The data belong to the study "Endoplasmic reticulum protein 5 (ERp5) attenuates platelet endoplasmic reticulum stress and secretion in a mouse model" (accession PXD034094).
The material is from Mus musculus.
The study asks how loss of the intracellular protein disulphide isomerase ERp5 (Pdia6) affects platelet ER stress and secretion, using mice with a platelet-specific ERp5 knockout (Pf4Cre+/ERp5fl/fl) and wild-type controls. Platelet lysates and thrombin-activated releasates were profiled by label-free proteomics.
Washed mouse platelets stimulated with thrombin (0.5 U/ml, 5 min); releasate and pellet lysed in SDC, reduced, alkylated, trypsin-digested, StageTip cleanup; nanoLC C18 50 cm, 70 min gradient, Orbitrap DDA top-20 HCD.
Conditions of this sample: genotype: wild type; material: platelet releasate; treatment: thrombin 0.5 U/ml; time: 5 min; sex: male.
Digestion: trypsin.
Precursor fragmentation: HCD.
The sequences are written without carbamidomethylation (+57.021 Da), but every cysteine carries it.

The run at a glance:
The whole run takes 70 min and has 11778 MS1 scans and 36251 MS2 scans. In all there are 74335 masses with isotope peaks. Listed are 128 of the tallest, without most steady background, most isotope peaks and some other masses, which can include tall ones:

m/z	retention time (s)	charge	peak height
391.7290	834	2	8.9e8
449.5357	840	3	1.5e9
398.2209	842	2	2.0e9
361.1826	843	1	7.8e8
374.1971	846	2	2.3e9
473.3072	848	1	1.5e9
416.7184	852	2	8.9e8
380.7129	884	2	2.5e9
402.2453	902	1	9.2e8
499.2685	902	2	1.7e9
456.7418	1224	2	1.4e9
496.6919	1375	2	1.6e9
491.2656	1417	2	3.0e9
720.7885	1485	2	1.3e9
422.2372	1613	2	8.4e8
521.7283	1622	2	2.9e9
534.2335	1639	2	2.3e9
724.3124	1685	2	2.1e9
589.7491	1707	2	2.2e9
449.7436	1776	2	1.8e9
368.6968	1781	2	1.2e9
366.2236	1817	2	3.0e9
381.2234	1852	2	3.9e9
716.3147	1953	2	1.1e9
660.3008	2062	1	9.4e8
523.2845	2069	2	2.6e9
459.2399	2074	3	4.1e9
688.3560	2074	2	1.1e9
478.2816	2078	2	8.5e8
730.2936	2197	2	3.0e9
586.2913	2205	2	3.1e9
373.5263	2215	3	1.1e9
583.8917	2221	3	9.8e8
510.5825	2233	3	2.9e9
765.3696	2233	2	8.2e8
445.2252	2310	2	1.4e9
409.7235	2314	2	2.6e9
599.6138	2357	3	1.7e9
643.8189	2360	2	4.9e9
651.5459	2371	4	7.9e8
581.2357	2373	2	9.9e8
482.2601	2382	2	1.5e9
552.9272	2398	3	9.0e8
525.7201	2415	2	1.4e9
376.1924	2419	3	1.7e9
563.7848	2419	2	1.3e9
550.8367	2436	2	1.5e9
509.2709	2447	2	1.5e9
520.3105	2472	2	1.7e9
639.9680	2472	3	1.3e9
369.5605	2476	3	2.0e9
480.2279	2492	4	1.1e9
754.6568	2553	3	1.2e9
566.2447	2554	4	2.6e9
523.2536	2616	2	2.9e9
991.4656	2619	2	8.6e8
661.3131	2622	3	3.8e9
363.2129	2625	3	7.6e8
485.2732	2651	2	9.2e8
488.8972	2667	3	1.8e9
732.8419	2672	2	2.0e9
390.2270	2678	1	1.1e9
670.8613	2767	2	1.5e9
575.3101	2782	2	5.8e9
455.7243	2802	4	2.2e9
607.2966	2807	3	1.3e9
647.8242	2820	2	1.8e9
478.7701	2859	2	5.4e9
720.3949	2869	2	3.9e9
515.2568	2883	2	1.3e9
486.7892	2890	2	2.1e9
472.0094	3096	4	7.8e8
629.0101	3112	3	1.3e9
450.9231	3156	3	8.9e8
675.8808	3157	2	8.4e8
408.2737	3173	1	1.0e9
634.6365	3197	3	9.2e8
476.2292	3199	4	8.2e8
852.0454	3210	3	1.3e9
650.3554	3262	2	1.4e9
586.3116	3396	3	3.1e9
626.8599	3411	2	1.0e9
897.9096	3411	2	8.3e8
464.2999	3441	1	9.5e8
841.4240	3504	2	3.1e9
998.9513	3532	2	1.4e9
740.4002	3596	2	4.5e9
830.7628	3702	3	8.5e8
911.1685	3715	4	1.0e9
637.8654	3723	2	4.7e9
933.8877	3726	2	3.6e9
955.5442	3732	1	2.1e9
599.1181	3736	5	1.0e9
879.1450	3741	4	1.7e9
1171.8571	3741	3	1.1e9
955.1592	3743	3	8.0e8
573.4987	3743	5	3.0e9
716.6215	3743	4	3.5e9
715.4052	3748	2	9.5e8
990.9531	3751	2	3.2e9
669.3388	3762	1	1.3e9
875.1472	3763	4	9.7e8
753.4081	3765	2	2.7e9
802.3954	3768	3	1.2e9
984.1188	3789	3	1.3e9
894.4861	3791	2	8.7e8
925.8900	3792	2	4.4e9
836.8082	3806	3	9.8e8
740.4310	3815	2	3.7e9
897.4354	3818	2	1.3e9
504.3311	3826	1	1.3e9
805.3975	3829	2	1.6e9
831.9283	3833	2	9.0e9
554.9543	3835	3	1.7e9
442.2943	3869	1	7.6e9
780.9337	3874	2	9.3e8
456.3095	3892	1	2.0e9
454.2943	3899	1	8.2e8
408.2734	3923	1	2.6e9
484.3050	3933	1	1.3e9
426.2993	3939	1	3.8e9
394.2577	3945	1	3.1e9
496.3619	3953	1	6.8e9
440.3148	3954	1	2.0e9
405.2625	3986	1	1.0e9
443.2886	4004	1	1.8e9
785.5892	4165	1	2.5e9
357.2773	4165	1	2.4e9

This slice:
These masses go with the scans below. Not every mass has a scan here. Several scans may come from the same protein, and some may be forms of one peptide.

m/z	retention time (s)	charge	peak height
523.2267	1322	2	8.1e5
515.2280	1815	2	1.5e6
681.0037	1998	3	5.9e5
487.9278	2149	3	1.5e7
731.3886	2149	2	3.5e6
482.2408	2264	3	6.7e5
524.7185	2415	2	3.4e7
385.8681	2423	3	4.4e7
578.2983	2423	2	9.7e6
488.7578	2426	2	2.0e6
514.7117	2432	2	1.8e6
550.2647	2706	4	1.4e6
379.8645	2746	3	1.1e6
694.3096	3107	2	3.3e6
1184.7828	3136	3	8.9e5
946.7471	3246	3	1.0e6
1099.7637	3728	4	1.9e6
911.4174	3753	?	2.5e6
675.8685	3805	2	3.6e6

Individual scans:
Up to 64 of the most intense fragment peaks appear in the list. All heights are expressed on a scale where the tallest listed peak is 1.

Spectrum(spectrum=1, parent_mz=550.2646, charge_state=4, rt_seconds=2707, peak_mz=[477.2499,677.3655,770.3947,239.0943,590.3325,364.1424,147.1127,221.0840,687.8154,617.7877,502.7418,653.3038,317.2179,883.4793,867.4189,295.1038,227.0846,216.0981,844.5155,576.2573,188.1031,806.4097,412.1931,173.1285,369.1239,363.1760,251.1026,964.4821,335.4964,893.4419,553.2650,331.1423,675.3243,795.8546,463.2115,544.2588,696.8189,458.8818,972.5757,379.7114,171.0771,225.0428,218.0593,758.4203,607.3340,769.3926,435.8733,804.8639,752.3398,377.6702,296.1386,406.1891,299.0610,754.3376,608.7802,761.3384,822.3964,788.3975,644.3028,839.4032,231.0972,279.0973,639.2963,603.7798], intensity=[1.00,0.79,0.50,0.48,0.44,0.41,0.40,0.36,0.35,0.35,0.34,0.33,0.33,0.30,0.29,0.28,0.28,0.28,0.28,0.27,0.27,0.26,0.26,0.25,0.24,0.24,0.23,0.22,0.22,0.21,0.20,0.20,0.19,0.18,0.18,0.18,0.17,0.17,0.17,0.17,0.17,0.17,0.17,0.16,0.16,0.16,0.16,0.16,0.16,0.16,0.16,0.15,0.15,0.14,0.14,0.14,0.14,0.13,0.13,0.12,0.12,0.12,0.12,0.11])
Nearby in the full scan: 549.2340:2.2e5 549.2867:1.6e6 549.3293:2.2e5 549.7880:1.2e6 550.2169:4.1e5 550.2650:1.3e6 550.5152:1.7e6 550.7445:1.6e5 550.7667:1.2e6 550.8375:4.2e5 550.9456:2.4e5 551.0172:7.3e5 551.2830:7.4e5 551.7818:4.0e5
Peptide candidates: none found

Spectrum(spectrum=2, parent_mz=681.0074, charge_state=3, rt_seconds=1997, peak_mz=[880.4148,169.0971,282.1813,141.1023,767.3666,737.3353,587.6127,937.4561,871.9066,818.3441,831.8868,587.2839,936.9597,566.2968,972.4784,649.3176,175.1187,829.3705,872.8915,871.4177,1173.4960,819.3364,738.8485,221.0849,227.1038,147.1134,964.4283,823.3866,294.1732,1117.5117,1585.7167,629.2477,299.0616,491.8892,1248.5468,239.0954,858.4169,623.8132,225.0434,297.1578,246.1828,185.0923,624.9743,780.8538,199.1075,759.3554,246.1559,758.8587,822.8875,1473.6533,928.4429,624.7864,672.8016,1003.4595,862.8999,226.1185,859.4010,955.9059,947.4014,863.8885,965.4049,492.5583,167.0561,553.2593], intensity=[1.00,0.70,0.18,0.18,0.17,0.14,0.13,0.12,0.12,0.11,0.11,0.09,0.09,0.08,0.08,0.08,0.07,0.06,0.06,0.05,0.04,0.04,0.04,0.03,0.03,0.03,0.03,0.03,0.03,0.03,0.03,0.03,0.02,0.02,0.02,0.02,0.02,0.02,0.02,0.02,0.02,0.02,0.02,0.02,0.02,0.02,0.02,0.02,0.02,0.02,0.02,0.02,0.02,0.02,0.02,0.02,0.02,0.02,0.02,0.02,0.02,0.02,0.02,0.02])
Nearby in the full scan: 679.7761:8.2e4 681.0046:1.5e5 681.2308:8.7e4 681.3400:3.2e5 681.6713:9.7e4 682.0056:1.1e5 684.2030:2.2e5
Peptide candidates: none found

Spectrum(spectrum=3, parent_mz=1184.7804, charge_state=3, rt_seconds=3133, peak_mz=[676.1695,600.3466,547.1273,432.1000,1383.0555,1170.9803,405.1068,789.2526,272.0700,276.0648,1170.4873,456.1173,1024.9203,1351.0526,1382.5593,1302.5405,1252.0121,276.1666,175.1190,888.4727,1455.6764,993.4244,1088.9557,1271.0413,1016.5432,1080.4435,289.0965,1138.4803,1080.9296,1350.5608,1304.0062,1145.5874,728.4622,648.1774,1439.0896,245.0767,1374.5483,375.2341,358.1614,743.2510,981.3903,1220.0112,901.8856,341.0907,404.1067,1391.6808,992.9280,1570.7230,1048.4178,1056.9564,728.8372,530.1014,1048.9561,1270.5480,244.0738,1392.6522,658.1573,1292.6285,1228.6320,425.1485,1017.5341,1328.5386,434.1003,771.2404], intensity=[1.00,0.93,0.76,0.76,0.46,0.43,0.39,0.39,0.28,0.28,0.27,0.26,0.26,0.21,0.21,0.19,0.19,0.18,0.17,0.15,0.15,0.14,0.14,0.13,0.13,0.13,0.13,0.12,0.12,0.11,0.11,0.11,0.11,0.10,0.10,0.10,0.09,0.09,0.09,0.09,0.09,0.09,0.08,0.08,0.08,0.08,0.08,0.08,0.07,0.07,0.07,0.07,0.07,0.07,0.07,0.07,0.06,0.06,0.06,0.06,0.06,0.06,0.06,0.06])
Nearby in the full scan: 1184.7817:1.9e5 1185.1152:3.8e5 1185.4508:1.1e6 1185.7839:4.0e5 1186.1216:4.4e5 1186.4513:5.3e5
Peptide candidates:
* CQ(-nh3)CDELCTYYQSCCADYM(ox)EQCKPQVTR	70%
Annotation: 175.1190 y1, 244.0738 a2, 245.0767 internal DE, 272.0700 b2, 276.0648 internal CD, 276.1666 y2, 289.0965 internal QC, 358.1614 internal DEL, 375.2341 y3, 404.1067 a3, 405.1068 internal CDE, 425.1485 internal CTY, 432.1000 b3, 530.1014 b4-NH3, 547.1273 b4, 600.3466 y5, 648.1774 a5, 658.1573 b5-H2O, 676.1695 b5, 771.2404 b6-H2O, 789.2526 b6, 888.4727 y7, 981.3903 y15^2+, 1016.5432 y8, 1024.9203 y16^2+, 1056.9564 y17-CH4SO^2+, 1080.4435 y17-NH3^2+, 1088.9557 y17^2+, 1138.4803 y18-CH4SO^2+, 1145.5874 y9, 1170.4873 y18^2+, 1170.9803 y18^2+ isotope, 1220.0112 y19-CH4SO^2+, 1252.0121 y19^2+, 1292.6285 y10, 1302.5405 y20^2+, 1350.5608 y21-CH4SO^2+, 1351.0526 y21-CH4SO^2+ isotope, 1382.5593 y21^2+, 1383.0555 y21^2+ isotope, 1391.6808 y11-CH4SO, 1439.0896 y22^2+, 1455.6764 y11, 1570.7230 y12

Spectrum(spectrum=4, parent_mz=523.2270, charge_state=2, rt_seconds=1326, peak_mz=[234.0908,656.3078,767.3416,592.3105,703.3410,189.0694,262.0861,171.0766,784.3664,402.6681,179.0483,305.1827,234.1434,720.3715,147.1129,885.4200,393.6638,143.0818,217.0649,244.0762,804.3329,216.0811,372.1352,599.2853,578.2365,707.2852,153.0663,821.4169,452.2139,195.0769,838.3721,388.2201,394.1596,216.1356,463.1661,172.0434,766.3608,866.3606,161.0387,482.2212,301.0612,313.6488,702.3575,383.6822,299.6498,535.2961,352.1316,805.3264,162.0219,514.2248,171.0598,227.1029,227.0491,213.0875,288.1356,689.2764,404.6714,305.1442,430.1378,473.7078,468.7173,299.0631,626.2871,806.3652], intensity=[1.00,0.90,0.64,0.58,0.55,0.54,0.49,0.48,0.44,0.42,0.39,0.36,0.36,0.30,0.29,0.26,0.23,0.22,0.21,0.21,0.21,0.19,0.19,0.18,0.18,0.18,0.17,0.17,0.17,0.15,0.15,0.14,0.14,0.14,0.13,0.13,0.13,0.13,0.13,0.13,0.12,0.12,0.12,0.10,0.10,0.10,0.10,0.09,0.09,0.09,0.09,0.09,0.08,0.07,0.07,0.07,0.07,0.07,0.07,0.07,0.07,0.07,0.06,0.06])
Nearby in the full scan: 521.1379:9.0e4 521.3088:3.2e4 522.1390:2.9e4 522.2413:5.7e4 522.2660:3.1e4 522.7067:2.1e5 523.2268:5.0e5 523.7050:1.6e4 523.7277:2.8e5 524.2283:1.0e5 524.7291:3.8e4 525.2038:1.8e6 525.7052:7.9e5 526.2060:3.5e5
Peptide candidates:
* CTQGFM(ox)ASK	99%
Annotation: 147.1129 y1, 216.1356 y2-H2O, 234.0908 a2, 234.1434 y2, 244.0762 b2-H2O, 262.0861 b2, 305.1827 y3, 352.1316 internal GFM(ox), 372.1352 b3-H2O, 383.6822 y7-H2O^2+, 388.2201 y4-CH4SO, 430.1378 b4-NH3, 452.2139 y4, 514.2248 prec-H2O^2+, 592.3105 y6-CH4SO, 599.2853 y5, 656.3078 y6, 720.3715 y7-CH4SO, 766.3608 y7-H2O, 767.3416 y7-NH3, 784.3664 y7, 821.4169 y8-CH4SO, 885.4200 y8

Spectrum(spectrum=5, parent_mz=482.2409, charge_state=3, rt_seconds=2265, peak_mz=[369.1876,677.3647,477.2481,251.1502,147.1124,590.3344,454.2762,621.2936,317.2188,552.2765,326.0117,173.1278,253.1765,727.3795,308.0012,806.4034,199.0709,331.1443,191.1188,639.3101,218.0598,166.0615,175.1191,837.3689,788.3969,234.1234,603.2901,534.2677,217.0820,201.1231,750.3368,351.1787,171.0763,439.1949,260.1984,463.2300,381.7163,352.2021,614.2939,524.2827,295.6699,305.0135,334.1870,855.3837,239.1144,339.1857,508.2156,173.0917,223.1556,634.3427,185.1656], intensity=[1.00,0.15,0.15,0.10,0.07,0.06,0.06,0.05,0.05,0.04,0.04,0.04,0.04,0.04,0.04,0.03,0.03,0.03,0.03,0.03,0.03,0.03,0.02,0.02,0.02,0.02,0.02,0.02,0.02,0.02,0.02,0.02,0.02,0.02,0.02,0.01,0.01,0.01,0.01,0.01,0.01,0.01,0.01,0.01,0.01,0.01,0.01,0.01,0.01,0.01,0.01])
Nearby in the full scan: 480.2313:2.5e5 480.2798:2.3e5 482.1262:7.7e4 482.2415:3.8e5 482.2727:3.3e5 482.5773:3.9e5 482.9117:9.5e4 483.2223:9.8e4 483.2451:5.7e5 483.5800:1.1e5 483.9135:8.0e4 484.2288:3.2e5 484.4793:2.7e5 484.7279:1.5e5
Peptide candidates:
* IHTEASESLCGLK	99%
Annotation: 147.1124 y1, 223.1556 a2, 251.1502 b2, 260.1984 y2, 295.6699 y5^2+, 317.2188 y3, 331.1443 internal LCG, 334.1870 b3-H2O, 339.1857 y6^2+, 352.2021 b3, 439.1949 internal HTEA, 463.2300 b4-H2O, 477.2481 y4, 524.2827 a5, 534.2677 b5-H2O, 552.2765 b5, 590.3344 y5, 621.2936 b6-H2O, 639.3101 b6, 677.3647 y6, 750.3368 b7-H2O, 788.3969 y7-H2O, 806.4034 y7, 837.3689 b8-H2O, 855.3837 b8

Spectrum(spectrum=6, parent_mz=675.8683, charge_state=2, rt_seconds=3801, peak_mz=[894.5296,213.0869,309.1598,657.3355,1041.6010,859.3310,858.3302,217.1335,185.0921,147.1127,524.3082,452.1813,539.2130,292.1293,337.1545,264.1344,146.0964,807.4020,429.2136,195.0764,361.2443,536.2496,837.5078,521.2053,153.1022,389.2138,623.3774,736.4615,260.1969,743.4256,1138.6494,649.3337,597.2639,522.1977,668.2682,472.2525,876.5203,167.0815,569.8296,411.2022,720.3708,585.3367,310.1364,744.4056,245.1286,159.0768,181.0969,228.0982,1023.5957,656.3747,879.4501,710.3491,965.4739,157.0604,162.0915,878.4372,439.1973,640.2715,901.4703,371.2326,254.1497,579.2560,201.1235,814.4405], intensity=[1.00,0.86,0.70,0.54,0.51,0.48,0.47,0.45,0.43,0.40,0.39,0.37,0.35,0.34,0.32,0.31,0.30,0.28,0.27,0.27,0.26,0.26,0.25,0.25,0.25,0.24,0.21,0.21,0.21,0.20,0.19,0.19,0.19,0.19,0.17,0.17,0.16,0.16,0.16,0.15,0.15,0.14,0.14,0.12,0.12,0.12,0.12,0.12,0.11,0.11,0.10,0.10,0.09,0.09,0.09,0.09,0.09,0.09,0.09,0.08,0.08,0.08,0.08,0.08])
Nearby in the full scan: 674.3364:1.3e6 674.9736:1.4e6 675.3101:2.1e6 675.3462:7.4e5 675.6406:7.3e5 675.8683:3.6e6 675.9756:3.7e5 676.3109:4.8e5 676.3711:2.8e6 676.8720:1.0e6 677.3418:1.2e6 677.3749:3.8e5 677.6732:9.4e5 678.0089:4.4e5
Peptide candidates:
* (+26)-EGPFGTLVYTIK	75%
Annotation: 147.1127 y1, 159.0768 internal GT, 185.0921 a2, 195.0764 b2-H2O, 213.0869 b2, 217.1335 internal PF-CO, 245.1286 internal PF, 260.1969 y2, 292.1293 b3-H2O, 310.1364 b3, 361.2443 y3, 439.1973 b4-H2O, 524.3082 y4, 569.8296 y10^2+, 597.2639 b6-H2O, 623.3774 y5, 710.3491 b7-H2O, 736.4615 y6, 837.5078 y7, 876.5203 y8-H2O, 894.5296 y8, 1023.5957 y9-H2O, 1041.6010 y9, 1138.6494 y10

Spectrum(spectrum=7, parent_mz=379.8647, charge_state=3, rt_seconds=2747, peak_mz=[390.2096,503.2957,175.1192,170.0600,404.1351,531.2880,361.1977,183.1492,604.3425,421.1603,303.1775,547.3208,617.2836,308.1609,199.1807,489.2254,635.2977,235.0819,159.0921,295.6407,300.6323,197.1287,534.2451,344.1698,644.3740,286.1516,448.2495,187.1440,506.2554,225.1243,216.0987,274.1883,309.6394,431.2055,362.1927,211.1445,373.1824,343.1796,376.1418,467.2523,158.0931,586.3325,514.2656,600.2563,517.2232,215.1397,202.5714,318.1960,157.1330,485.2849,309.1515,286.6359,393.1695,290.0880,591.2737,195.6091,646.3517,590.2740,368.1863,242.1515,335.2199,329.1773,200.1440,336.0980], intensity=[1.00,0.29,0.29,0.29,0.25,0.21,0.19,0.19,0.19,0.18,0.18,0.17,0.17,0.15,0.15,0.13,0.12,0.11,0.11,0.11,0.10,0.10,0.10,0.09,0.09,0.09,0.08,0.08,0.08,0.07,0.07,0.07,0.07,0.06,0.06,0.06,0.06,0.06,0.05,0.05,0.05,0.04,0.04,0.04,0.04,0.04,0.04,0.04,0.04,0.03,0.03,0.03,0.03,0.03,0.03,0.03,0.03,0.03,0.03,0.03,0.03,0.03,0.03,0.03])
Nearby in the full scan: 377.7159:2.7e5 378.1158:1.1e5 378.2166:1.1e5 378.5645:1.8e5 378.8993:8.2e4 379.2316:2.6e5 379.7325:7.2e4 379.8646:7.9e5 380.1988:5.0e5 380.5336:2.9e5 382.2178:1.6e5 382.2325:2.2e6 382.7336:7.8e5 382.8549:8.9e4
Peptide candidates:
* WD(-h2o)HLTLSQR	85%
Annotation: 158.0931 y1-NH3, 159.0921 imm(W), 175.1192 y1, 187.1440 internal LT-CO, 195.6091 y3^2+, 197.1287 internal LT-H2O, 215.1397 internal LT, 216.0987 internal SQ, 235.0819 internal D(-h2o)H, 286.1516 y2-NH3, 303.1775 y2, 373.1824 y3-NH3, 390.2096 y3, 393.1695 a3, 421.1603 b3, 467.2523 y8-H2O^2+, 485.2849 y4-H2O, 503.2957 y4, 506.2554 a4, 534.2451 b4, 586.3325 y5-H2O, 604.3425 y5, 617.2836 b5-H2O, 635.2977 b5

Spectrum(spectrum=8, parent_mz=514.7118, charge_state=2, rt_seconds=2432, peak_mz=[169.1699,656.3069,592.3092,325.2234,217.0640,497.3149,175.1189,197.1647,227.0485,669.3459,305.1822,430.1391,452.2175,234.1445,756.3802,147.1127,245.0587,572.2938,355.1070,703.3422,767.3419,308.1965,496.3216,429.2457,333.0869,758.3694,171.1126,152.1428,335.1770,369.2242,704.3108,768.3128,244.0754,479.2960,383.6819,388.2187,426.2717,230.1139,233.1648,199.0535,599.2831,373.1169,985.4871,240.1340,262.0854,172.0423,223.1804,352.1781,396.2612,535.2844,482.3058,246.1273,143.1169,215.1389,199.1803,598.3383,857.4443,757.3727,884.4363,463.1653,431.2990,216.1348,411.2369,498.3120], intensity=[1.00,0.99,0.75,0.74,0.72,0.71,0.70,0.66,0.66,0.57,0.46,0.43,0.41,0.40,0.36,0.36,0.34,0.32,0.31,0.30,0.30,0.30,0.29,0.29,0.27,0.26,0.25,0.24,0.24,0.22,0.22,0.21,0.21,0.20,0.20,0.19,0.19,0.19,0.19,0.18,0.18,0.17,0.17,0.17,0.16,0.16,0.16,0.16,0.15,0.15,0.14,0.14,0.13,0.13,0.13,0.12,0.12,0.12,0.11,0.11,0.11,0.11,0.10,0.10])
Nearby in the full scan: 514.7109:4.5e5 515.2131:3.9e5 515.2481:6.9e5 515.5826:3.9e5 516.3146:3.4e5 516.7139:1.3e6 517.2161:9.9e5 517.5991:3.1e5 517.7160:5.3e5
Against scan 4, the neutral mass is about 17.03 Da lighter. The peaks in common include scan 4's b2, y1, y2, y3, y4, y5 and y6. Moved by the same mass: scan 4's y7 to 767.3419.
Peptide candidates:
* CTQ(-nh3)GFM(ox)ASK	75%
Annotation: 147.1127 y1, 216.1348 y2-H2O, 234.1445 y2, 244.0754 b2-H2O, 262.0854 b2, 305.1822 y3, 355.1070 b3-H2O, 373.1169 b3, 388.2187 y4-CH4SO, 430.1391 b4, 452.2175 y4, 463.1653 internal Q(-nh3)GFM(ox), 535.2844 y5-CH4SO, 592.3092 y6-CH4SO, 599.2831 y5, 656.3069 y6, 703.3422 y7-CH4SO, 767.3419 y7

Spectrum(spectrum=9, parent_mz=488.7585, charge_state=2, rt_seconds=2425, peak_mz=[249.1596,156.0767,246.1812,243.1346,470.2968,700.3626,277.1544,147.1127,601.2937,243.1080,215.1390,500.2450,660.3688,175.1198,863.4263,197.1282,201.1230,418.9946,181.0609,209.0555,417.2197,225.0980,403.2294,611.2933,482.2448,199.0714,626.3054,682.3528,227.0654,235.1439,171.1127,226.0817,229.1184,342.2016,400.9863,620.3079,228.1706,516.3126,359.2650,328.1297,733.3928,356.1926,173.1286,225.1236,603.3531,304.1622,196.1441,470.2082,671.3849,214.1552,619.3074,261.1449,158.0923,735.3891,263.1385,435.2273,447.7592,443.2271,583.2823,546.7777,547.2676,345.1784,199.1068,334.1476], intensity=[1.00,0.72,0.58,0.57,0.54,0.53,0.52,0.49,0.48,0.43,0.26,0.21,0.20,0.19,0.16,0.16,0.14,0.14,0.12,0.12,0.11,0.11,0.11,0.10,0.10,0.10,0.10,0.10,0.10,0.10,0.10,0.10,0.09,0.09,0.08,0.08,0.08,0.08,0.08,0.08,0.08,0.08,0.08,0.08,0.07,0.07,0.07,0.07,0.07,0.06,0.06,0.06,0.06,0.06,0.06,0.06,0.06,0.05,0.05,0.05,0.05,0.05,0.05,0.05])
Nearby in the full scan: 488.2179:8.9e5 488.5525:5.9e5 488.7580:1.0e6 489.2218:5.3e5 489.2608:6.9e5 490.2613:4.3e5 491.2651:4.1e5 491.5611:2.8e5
Peptide candidates:
* IYVTGSLSH	99%
Annotation: 156.0767 y1, 173.1286 internal VT-CO, 201.1230 internal VT, 225.0980 y2-H2O, 235.1439 internal YV-CO, 243.1080 y2, 249.1596 a2, 263.1385 internal YV, 277.1544 b2, 345.1784 internal VTGS, 356.1926 y3, 443.2271 y4, 500.2450 y5, 583.2823 y6-H2O, 601.2937 y6, 682.3528 y7-H2O, 700.3626 y7, 863.4263 y8

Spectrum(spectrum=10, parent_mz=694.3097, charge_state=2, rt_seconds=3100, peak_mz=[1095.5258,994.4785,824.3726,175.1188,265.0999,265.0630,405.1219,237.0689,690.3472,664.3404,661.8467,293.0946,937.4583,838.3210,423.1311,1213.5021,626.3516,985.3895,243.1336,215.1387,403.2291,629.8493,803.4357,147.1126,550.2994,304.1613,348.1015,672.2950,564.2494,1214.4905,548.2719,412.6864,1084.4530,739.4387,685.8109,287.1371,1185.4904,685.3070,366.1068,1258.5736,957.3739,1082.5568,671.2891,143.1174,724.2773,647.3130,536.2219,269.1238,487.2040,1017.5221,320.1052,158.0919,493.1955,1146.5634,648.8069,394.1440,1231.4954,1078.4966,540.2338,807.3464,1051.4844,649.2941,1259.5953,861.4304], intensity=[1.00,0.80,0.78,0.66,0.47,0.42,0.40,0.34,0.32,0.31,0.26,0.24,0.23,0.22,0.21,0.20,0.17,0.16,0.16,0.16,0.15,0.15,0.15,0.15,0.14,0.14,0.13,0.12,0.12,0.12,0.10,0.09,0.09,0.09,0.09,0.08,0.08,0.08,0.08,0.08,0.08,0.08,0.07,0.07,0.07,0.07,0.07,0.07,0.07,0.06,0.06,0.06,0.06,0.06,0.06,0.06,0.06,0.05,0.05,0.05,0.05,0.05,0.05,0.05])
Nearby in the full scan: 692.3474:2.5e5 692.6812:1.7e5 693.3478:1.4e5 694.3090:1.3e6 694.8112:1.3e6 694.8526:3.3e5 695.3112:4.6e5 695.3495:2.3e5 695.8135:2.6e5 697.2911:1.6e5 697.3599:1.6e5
Peptide candidates: none found

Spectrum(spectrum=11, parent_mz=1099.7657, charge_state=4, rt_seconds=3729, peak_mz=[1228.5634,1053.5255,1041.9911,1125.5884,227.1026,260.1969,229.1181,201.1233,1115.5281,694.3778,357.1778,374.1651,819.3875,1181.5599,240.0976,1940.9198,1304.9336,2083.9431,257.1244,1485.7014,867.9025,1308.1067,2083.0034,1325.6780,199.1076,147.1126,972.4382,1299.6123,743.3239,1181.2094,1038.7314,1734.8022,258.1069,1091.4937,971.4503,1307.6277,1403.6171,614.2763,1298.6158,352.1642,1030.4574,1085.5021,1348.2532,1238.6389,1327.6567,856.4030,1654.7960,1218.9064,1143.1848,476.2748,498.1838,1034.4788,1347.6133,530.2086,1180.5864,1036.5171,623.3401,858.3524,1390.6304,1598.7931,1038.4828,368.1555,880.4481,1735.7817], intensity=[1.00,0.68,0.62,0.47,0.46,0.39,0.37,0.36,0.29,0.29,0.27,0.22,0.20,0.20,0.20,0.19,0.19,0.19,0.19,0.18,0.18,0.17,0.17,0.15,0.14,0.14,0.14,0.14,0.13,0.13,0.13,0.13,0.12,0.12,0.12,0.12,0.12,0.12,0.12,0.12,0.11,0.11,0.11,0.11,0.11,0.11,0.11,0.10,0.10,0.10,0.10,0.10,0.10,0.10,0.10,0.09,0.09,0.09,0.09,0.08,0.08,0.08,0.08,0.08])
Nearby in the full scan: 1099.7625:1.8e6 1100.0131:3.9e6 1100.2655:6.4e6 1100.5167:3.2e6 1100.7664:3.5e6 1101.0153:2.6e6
Peptide candidates:
* VEQQEEILRPDTTDQGTPEFPEEELCSGKPFDAFTDLK	99%
Annotation: 147.1126 y1, 199.1076 internal TP, 201.1233 a2, 227.1026 internal PE, 229.1181 b2, 240.0976 internal EQ-H2O, 257.1244 internal QQ, 258.1069 internal EQ, 260.1969 y2, 357.1778 b3, 476.2748 y4, 530.2086 internal PDTTD, 614.2763 b5, 623.3401 y5, 694.3778 y6, 743.3239 b6, 819.3875 y21^3+, 856.4030 b7, 1041.9911 y18^2+, 1053.5255 y9, 1115.5281 y19^2+, 1125.5884 b9, 1143.1848 y30^3+, 1228.5634 y21^2+, 1238.6389 y11, 1298.6158 y23-H2O^2+, 1325.6780 y12, 1390.6304 b24-H2O^2+, 1485.7014 y13, 1598.7931 y14, 1654.7960 b14, 1940.9198 b17

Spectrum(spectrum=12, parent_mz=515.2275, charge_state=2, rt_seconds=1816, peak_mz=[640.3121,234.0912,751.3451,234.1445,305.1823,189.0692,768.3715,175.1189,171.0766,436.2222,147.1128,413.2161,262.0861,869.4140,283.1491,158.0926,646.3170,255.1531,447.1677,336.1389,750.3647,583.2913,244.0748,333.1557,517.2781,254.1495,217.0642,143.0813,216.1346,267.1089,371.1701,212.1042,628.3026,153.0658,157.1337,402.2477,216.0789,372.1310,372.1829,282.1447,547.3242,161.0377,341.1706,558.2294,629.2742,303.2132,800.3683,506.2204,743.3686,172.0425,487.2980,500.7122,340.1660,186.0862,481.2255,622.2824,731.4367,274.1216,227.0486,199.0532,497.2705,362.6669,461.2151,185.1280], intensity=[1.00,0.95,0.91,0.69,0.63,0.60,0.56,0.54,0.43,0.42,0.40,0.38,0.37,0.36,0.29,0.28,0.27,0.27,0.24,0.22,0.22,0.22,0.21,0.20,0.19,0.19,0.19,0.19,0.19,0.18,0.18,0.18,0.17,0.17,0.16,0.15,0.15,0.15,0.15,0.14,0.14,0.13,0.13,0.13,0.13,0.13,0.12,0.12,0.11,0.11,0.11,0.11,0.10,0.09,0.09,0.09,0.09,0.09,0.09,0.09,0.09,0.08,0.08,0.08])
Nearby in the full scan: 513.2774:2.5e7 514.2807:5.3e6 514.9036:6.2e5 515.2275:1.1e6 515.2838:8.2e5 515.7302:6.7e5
Relative to scan 4, the neutral mass is about 16.00 Da lighter. Recurring here: scan 4's b2, y1, y2 and y3. Shifted by that mass: that scan's y4 to 436.2222, y5 to 583.2913, y6 to 640.3121, y7 to 768.3715, y8 to 869.4140.
Peptide candidates:
* CTQGFMASK	99%
Annotation: 147.1128 y1, 158.0926 internal QG-CO, 186.0862 internal QG, 216.1346 y2-H2O, 234.0912 a2, 234.1445 y2, 244.0748 b2-H2O, 262.0861 b2, 305.1823 y3, 333.1557 internal QGF, 336.1389 internal GFM, 372.1310 b3-H2O, 436.2222 y4, 447.1677 b4, 506.2204 prec-H2O^2+, 583.2913 y5, 640.3121 y6, 750.3647 y7-H2O, 751.3451 y7-NH3, 768.3715 y7, 869.4140 y8
Likely also present: HEYQANGPEDLNR [z=3] - 175.1189 y1, 267.1089 b2, 402.2477 y3, 558.2294 b4, 646.3170 y5, 743.3686 y6

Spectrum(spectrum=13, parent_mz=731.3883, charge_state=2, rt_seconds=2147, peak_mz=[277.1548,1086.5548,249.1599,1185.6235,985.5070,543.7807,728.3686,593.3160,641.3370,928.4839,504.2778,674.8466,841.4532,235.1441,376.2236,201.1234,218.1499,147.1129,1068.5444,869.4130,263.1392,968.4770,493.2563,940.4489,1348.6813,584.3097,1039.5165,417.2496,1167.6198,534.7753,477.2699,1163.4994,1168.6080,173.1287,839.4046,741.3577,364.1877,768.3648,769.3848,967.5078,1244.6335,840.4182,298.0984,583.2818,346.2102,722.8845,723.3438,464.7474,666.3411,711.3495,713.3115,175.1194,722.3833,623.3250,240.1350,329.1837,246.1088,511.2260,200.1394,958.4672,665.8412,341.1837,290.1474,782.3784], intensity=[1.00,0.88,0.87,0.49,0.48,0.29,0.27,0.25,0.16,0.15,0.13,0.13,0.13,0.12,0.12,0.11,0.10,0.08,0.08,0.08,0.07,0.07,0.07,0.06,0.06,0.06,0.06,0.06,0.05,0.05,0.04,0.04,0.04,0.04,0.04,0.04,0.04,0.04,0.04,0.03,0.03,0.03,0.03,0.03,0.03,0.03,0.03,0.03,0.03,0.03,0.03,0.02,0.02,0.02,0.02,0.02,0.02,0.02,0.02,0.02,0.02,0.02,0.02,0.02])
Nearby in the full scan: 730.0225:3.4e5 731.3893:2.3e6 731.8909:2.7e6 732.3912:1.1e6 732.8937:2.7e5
Against scan 9, this peptide measures about 485.26 Da heavier. Recurring here: scan 9's b2. Shifted by that mass: that scan's y1 to 641.3370 (y6 here), y2 to 728.3686 (y7 here), y3 to 841.4532 (y8 here), y4 to 928.4839 (y9 here), y5 to 985.5070 (y10 here).
Peptide candidates:
* IYVTGSLSHSAQAK	99%
Annotation: 147.1129 y1, 200.1394 y2-H2O, 201.1234 y2-NH3, 218.1499 y2, 235.1441 internal YV-CO, 246.1088 internal TGS, 249.1599 a2, 263.1392 internal YV, 277.1548 b2, 329.1837 y3-NH3, 346.2102 y3, 364.1877 internal YVT, 376.2236 b3, 417.2496 y4, 464.7474 y9^2+, 477.2699 b4, 493.2563 y10^2+, 504.2778 y5, 534.7753 y11-H2O^2+, 543.7807 y11^2+, 584.3097 y12-H2O^2+, 593.3160 y12^2+, 623.3250 y6-H2O, 641.3370 y6, 665.8412 y13-H2O^2+, 666.3411 y13-H2O^2+ isotope, 674.8466 y13^2+, 711.3495 y7-NH3, 722.3833 prec-H2O^2+, 722.8845 prec-H2O^2+ isotope, 728.3686 y7, 841.4532 y8, 928.4839 y9, 968.4770 y10-NH3, 985.5070 y10, 1068.5444 y11-H2O, 1086.5548 y11, 1167.6198 y12-H2O, 1185.6235 y12, 1244.6335 b12, 1348.6813 y13

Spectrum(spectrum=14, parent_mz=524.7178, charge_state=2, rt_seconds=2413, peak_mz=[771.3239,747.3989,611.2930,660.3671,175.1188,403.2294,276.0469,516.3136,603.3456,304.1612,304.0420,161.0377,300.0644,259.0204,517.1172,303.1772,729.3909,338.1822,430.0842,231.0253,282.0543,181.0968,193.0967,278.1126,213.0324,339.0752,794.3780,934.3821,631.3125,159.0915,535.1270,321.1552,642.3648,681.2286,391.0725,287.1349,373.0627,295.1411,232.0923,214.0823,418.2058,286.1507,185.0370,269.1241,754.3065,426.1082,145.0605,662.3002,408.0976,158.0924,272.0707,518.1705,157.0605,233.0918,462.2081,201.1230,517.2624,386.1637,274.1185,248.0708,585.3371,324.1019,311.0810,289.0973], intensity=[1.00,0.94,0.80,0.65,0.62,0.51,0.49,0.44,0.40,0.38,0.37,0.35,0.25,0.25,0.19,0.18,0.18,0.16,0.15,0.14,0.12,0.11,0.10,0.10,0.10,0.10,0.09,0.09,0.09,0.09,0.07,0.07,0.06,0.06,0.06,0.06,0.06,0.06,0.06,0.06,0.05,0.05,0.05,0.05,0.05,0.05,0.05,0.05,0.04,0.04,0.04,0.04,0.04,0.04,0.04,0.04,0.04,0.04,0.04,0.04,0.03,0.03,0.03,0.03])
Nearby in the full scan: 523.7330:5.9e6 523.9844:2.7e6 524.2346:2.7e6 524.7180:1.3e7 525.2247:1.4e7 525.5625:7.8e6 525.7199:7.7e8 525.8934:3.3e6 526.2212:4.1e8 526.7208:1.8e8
Peptide candidates:
* GGYCSWYR	80%
Annotation: 158.0924 y1-NH3, 159.0915 imm(W), 175.1188 y1, 278.1126 b3, 321.1552 y2-NH3, 338.1822 y2, 386.1637 y5^2+, 611.2930 y4, 771.3239 y5, 934.3821 y6

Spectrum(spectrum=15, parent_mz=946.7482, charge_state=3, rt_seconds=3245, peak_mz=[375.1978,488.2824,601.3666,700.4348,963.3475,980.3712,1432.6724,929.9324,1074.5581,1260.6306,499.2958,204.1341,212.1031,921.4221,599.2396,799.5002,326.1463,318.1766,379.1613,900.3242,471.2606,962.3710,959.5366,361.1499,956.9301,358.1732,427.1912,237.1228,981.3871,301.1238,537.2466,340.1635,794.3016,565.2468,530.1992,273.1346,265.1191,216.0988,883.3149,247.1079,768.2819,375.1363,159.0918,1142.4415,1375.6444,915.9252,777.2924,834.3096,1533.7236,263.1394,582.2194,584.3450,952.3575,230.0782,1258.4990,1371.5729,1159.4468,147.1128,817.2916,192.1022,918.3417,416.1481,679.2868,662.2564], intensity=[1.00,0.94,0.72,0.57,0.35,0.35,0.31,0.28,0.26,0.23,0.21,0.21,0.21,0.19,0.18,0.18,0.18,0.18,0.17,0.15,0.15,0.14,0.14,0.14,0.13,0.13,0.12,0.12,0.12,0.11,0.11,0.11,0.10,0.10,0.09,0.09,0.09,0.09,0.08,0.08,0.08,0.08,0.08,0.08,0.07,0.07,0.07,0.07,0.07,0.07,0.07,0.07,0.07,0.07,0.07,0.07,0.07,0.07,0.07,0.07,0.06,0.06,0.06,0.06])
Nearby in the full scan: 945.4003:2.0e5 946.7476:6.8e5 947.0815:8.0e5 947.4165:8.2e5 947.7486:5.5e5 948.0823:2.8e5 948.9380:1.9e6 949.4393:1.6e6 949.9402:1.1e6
Peptide candidates:
* YTNWNDGEPNNTGDGEDCVVILGNGK	99%
Annotation: 147.1128 y1, 159.0918 imm(W), 204.1341 y2, 212.1031 internal PN, 216.0988 internal TN, 230.0782 internal ND, 237.1228 a2, 247.1079 b2-H2O, 265.1191 b2, 318.1766 y3, 326.1463 internal PNN, 358.1732 y4-NH3, 361.1499 b3-H2O, 375.1978 y4, 379.1613 b3, 427.1912 internal PNNT, 471.2606 y5-NH3, 488.2824 y5, 530.1992 internal NWND, 537.2466 a4, 565.2468 b4, 584.3450 y6-NH3, 599.2396 internal PNNTGD, 601.3666 y6, 662.2564 b5-NH3, 679.2868 b5, 700.4348 y7, 777.2924 b6-NH3, 794.3016 b6, 799.5002 y8, 834.3096 b7-NH3, 921.4221 y18-NH3^2+, 929.9324 y18^2+, 959.5366 y9, 962.3710 b8-H2O, 963.3475 b8-NH3, 980.3712 b8, 1074.5581 y10, 1260.6306 y12, 1375.6444 y13, 1432.6724 y14, 1533.7236 y15

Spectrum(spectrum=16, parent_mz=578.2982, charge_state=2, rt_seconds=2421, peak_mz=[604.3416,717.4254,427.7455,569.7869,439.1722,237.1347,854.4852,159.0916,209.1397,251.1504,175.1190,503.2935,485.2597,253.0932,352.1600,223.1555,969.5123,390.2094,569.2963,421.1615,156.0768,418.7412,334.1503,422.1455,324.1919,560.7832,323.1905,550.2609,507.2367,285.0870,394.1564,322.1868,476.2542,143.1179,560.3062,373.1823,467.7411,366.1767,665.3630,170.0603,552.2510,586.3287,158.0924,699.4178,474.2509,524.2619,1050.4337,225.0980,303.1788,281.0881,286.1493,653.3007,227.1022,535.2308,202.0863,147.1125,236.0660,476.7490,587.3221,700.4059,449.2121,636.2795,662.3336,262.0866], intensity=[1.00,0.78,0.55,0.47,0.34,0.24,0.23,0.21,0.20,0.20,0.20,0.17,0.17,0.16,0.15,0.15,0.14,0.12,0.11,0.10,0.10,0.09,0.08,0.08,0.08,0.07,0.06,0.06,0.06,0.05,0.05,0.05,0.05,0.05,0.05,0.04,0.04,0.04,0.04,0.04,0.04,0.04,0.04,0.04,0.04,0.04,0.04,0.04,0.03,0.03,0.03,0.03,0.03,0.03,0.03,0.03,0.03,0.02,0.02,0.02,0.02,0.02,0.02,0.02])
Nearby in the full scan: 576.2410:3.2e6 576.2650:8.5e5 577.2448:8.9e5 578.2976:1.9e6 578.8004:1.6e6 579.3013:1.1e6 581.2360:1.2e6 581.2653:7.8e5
Against scan 7, the neutral mass is about 18.01 Da heavier. The peaks in common include that scan's y1, y2, y3, y4 and y5. Shifted by that mass: scan 7's b3 to 439.1722, b4 to 552.2510, b5 to 653.3007.
Peptide candidates:
* WDHLTLSQR	99%
Annotation: 158.0924 y1-NH3, 159.0916 imm(W), 175.1190 y1, 223.1555 internal HL-CO, 225.0980 internal DH-CO, 251.1504 internal HL, 253.0932 internal DH, 286.1493 y2-NH3, 303.1788 y2, 366.1767 internal DHL, 373.1823 y3-NH3, 390.2094 y3, 418.7412 y7-H2O^2+, 421.1615 b3-H2O, 427.7455 y7^2+, 439.1722 b3, 476.2542 y8-H2O^2+, 476.7490 y8-NH3^2+, 485.2597 y8^2+, 503.2935 y4, 524.2619 a4, 552.2510 b4, 569.2963 prec-H2O^2+, 569.7869 prec-NH3^2+, 586.3287 y5-H2O, 604.3416 y5, 653.3007 b5, 699.4178 y6-H2O, 717.4254 y6, 854.4852 y7, 969.5123 y8

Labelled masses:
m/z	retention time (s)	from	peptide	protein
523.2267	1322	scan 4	CTQGFM(ox)ASK	Vtn
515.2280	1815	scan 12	CTQGFMASK	Vtn
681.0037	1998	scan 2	no label	-
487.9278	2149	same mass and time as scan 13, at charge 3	IYVTGSLSHSAQAK	Vtn
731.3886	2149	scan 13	IYVTGSLSHSAQAK	Vtn
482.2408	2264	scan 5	IHTEASESLCGLK	Timp3
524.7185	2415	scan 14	GGYCSWYR (uncertain)	Timp3, if the peptide is right
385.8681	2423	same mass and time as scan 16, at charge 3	WDHLTLSQR	Timp3
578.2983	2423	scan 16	WDHLTLSQR	Timp3
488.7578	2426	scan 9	IYVTGSLSH	Vtn
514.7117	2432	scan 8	CTQ(-nh3)GFM(ox)ASK (uncertain)	Vtn, if the peptide is right
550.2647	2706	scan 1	no label	-
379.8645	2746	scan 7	WD(-h2o)HLTLSQR	Timp3
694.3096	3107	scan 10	no label	-
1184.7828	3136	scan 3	CQ(-nh3)CDELCTYYQSCCADYM(ox)EQCKPQVTR (uncertain)	Vtn, if the peptide is right
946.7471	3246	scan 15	YTNWNDGEPNNTGDGEDCVVILGNGK	Mbl2
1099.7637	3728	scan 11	VEQQEEILRPDTTDQGTPEFPEEELCSGKPFDAFTDLK	Vtn
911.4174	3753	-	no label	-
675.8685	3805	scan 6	(+26)-EGPFGTLVYTIK (uncertain)	Timp3, if the peptide is right

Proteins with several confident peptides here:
- Scans 4, 9, 11, 12 and 13: 4 peptides of Vitronectin (Vtn, P29788). These scans cover residues 28-36, 130-167 and 353-366 of its 478 residues. Scans 3 and 8 may belong here too.
- Scans 5, 7 and 16: 2 peptides of Metalloproteinase inhibitor 3 (Timp3, P39876). These scans cover residues 82-94 and 124-132 of its 211 residues. Scans 6 and 14 may belong here too.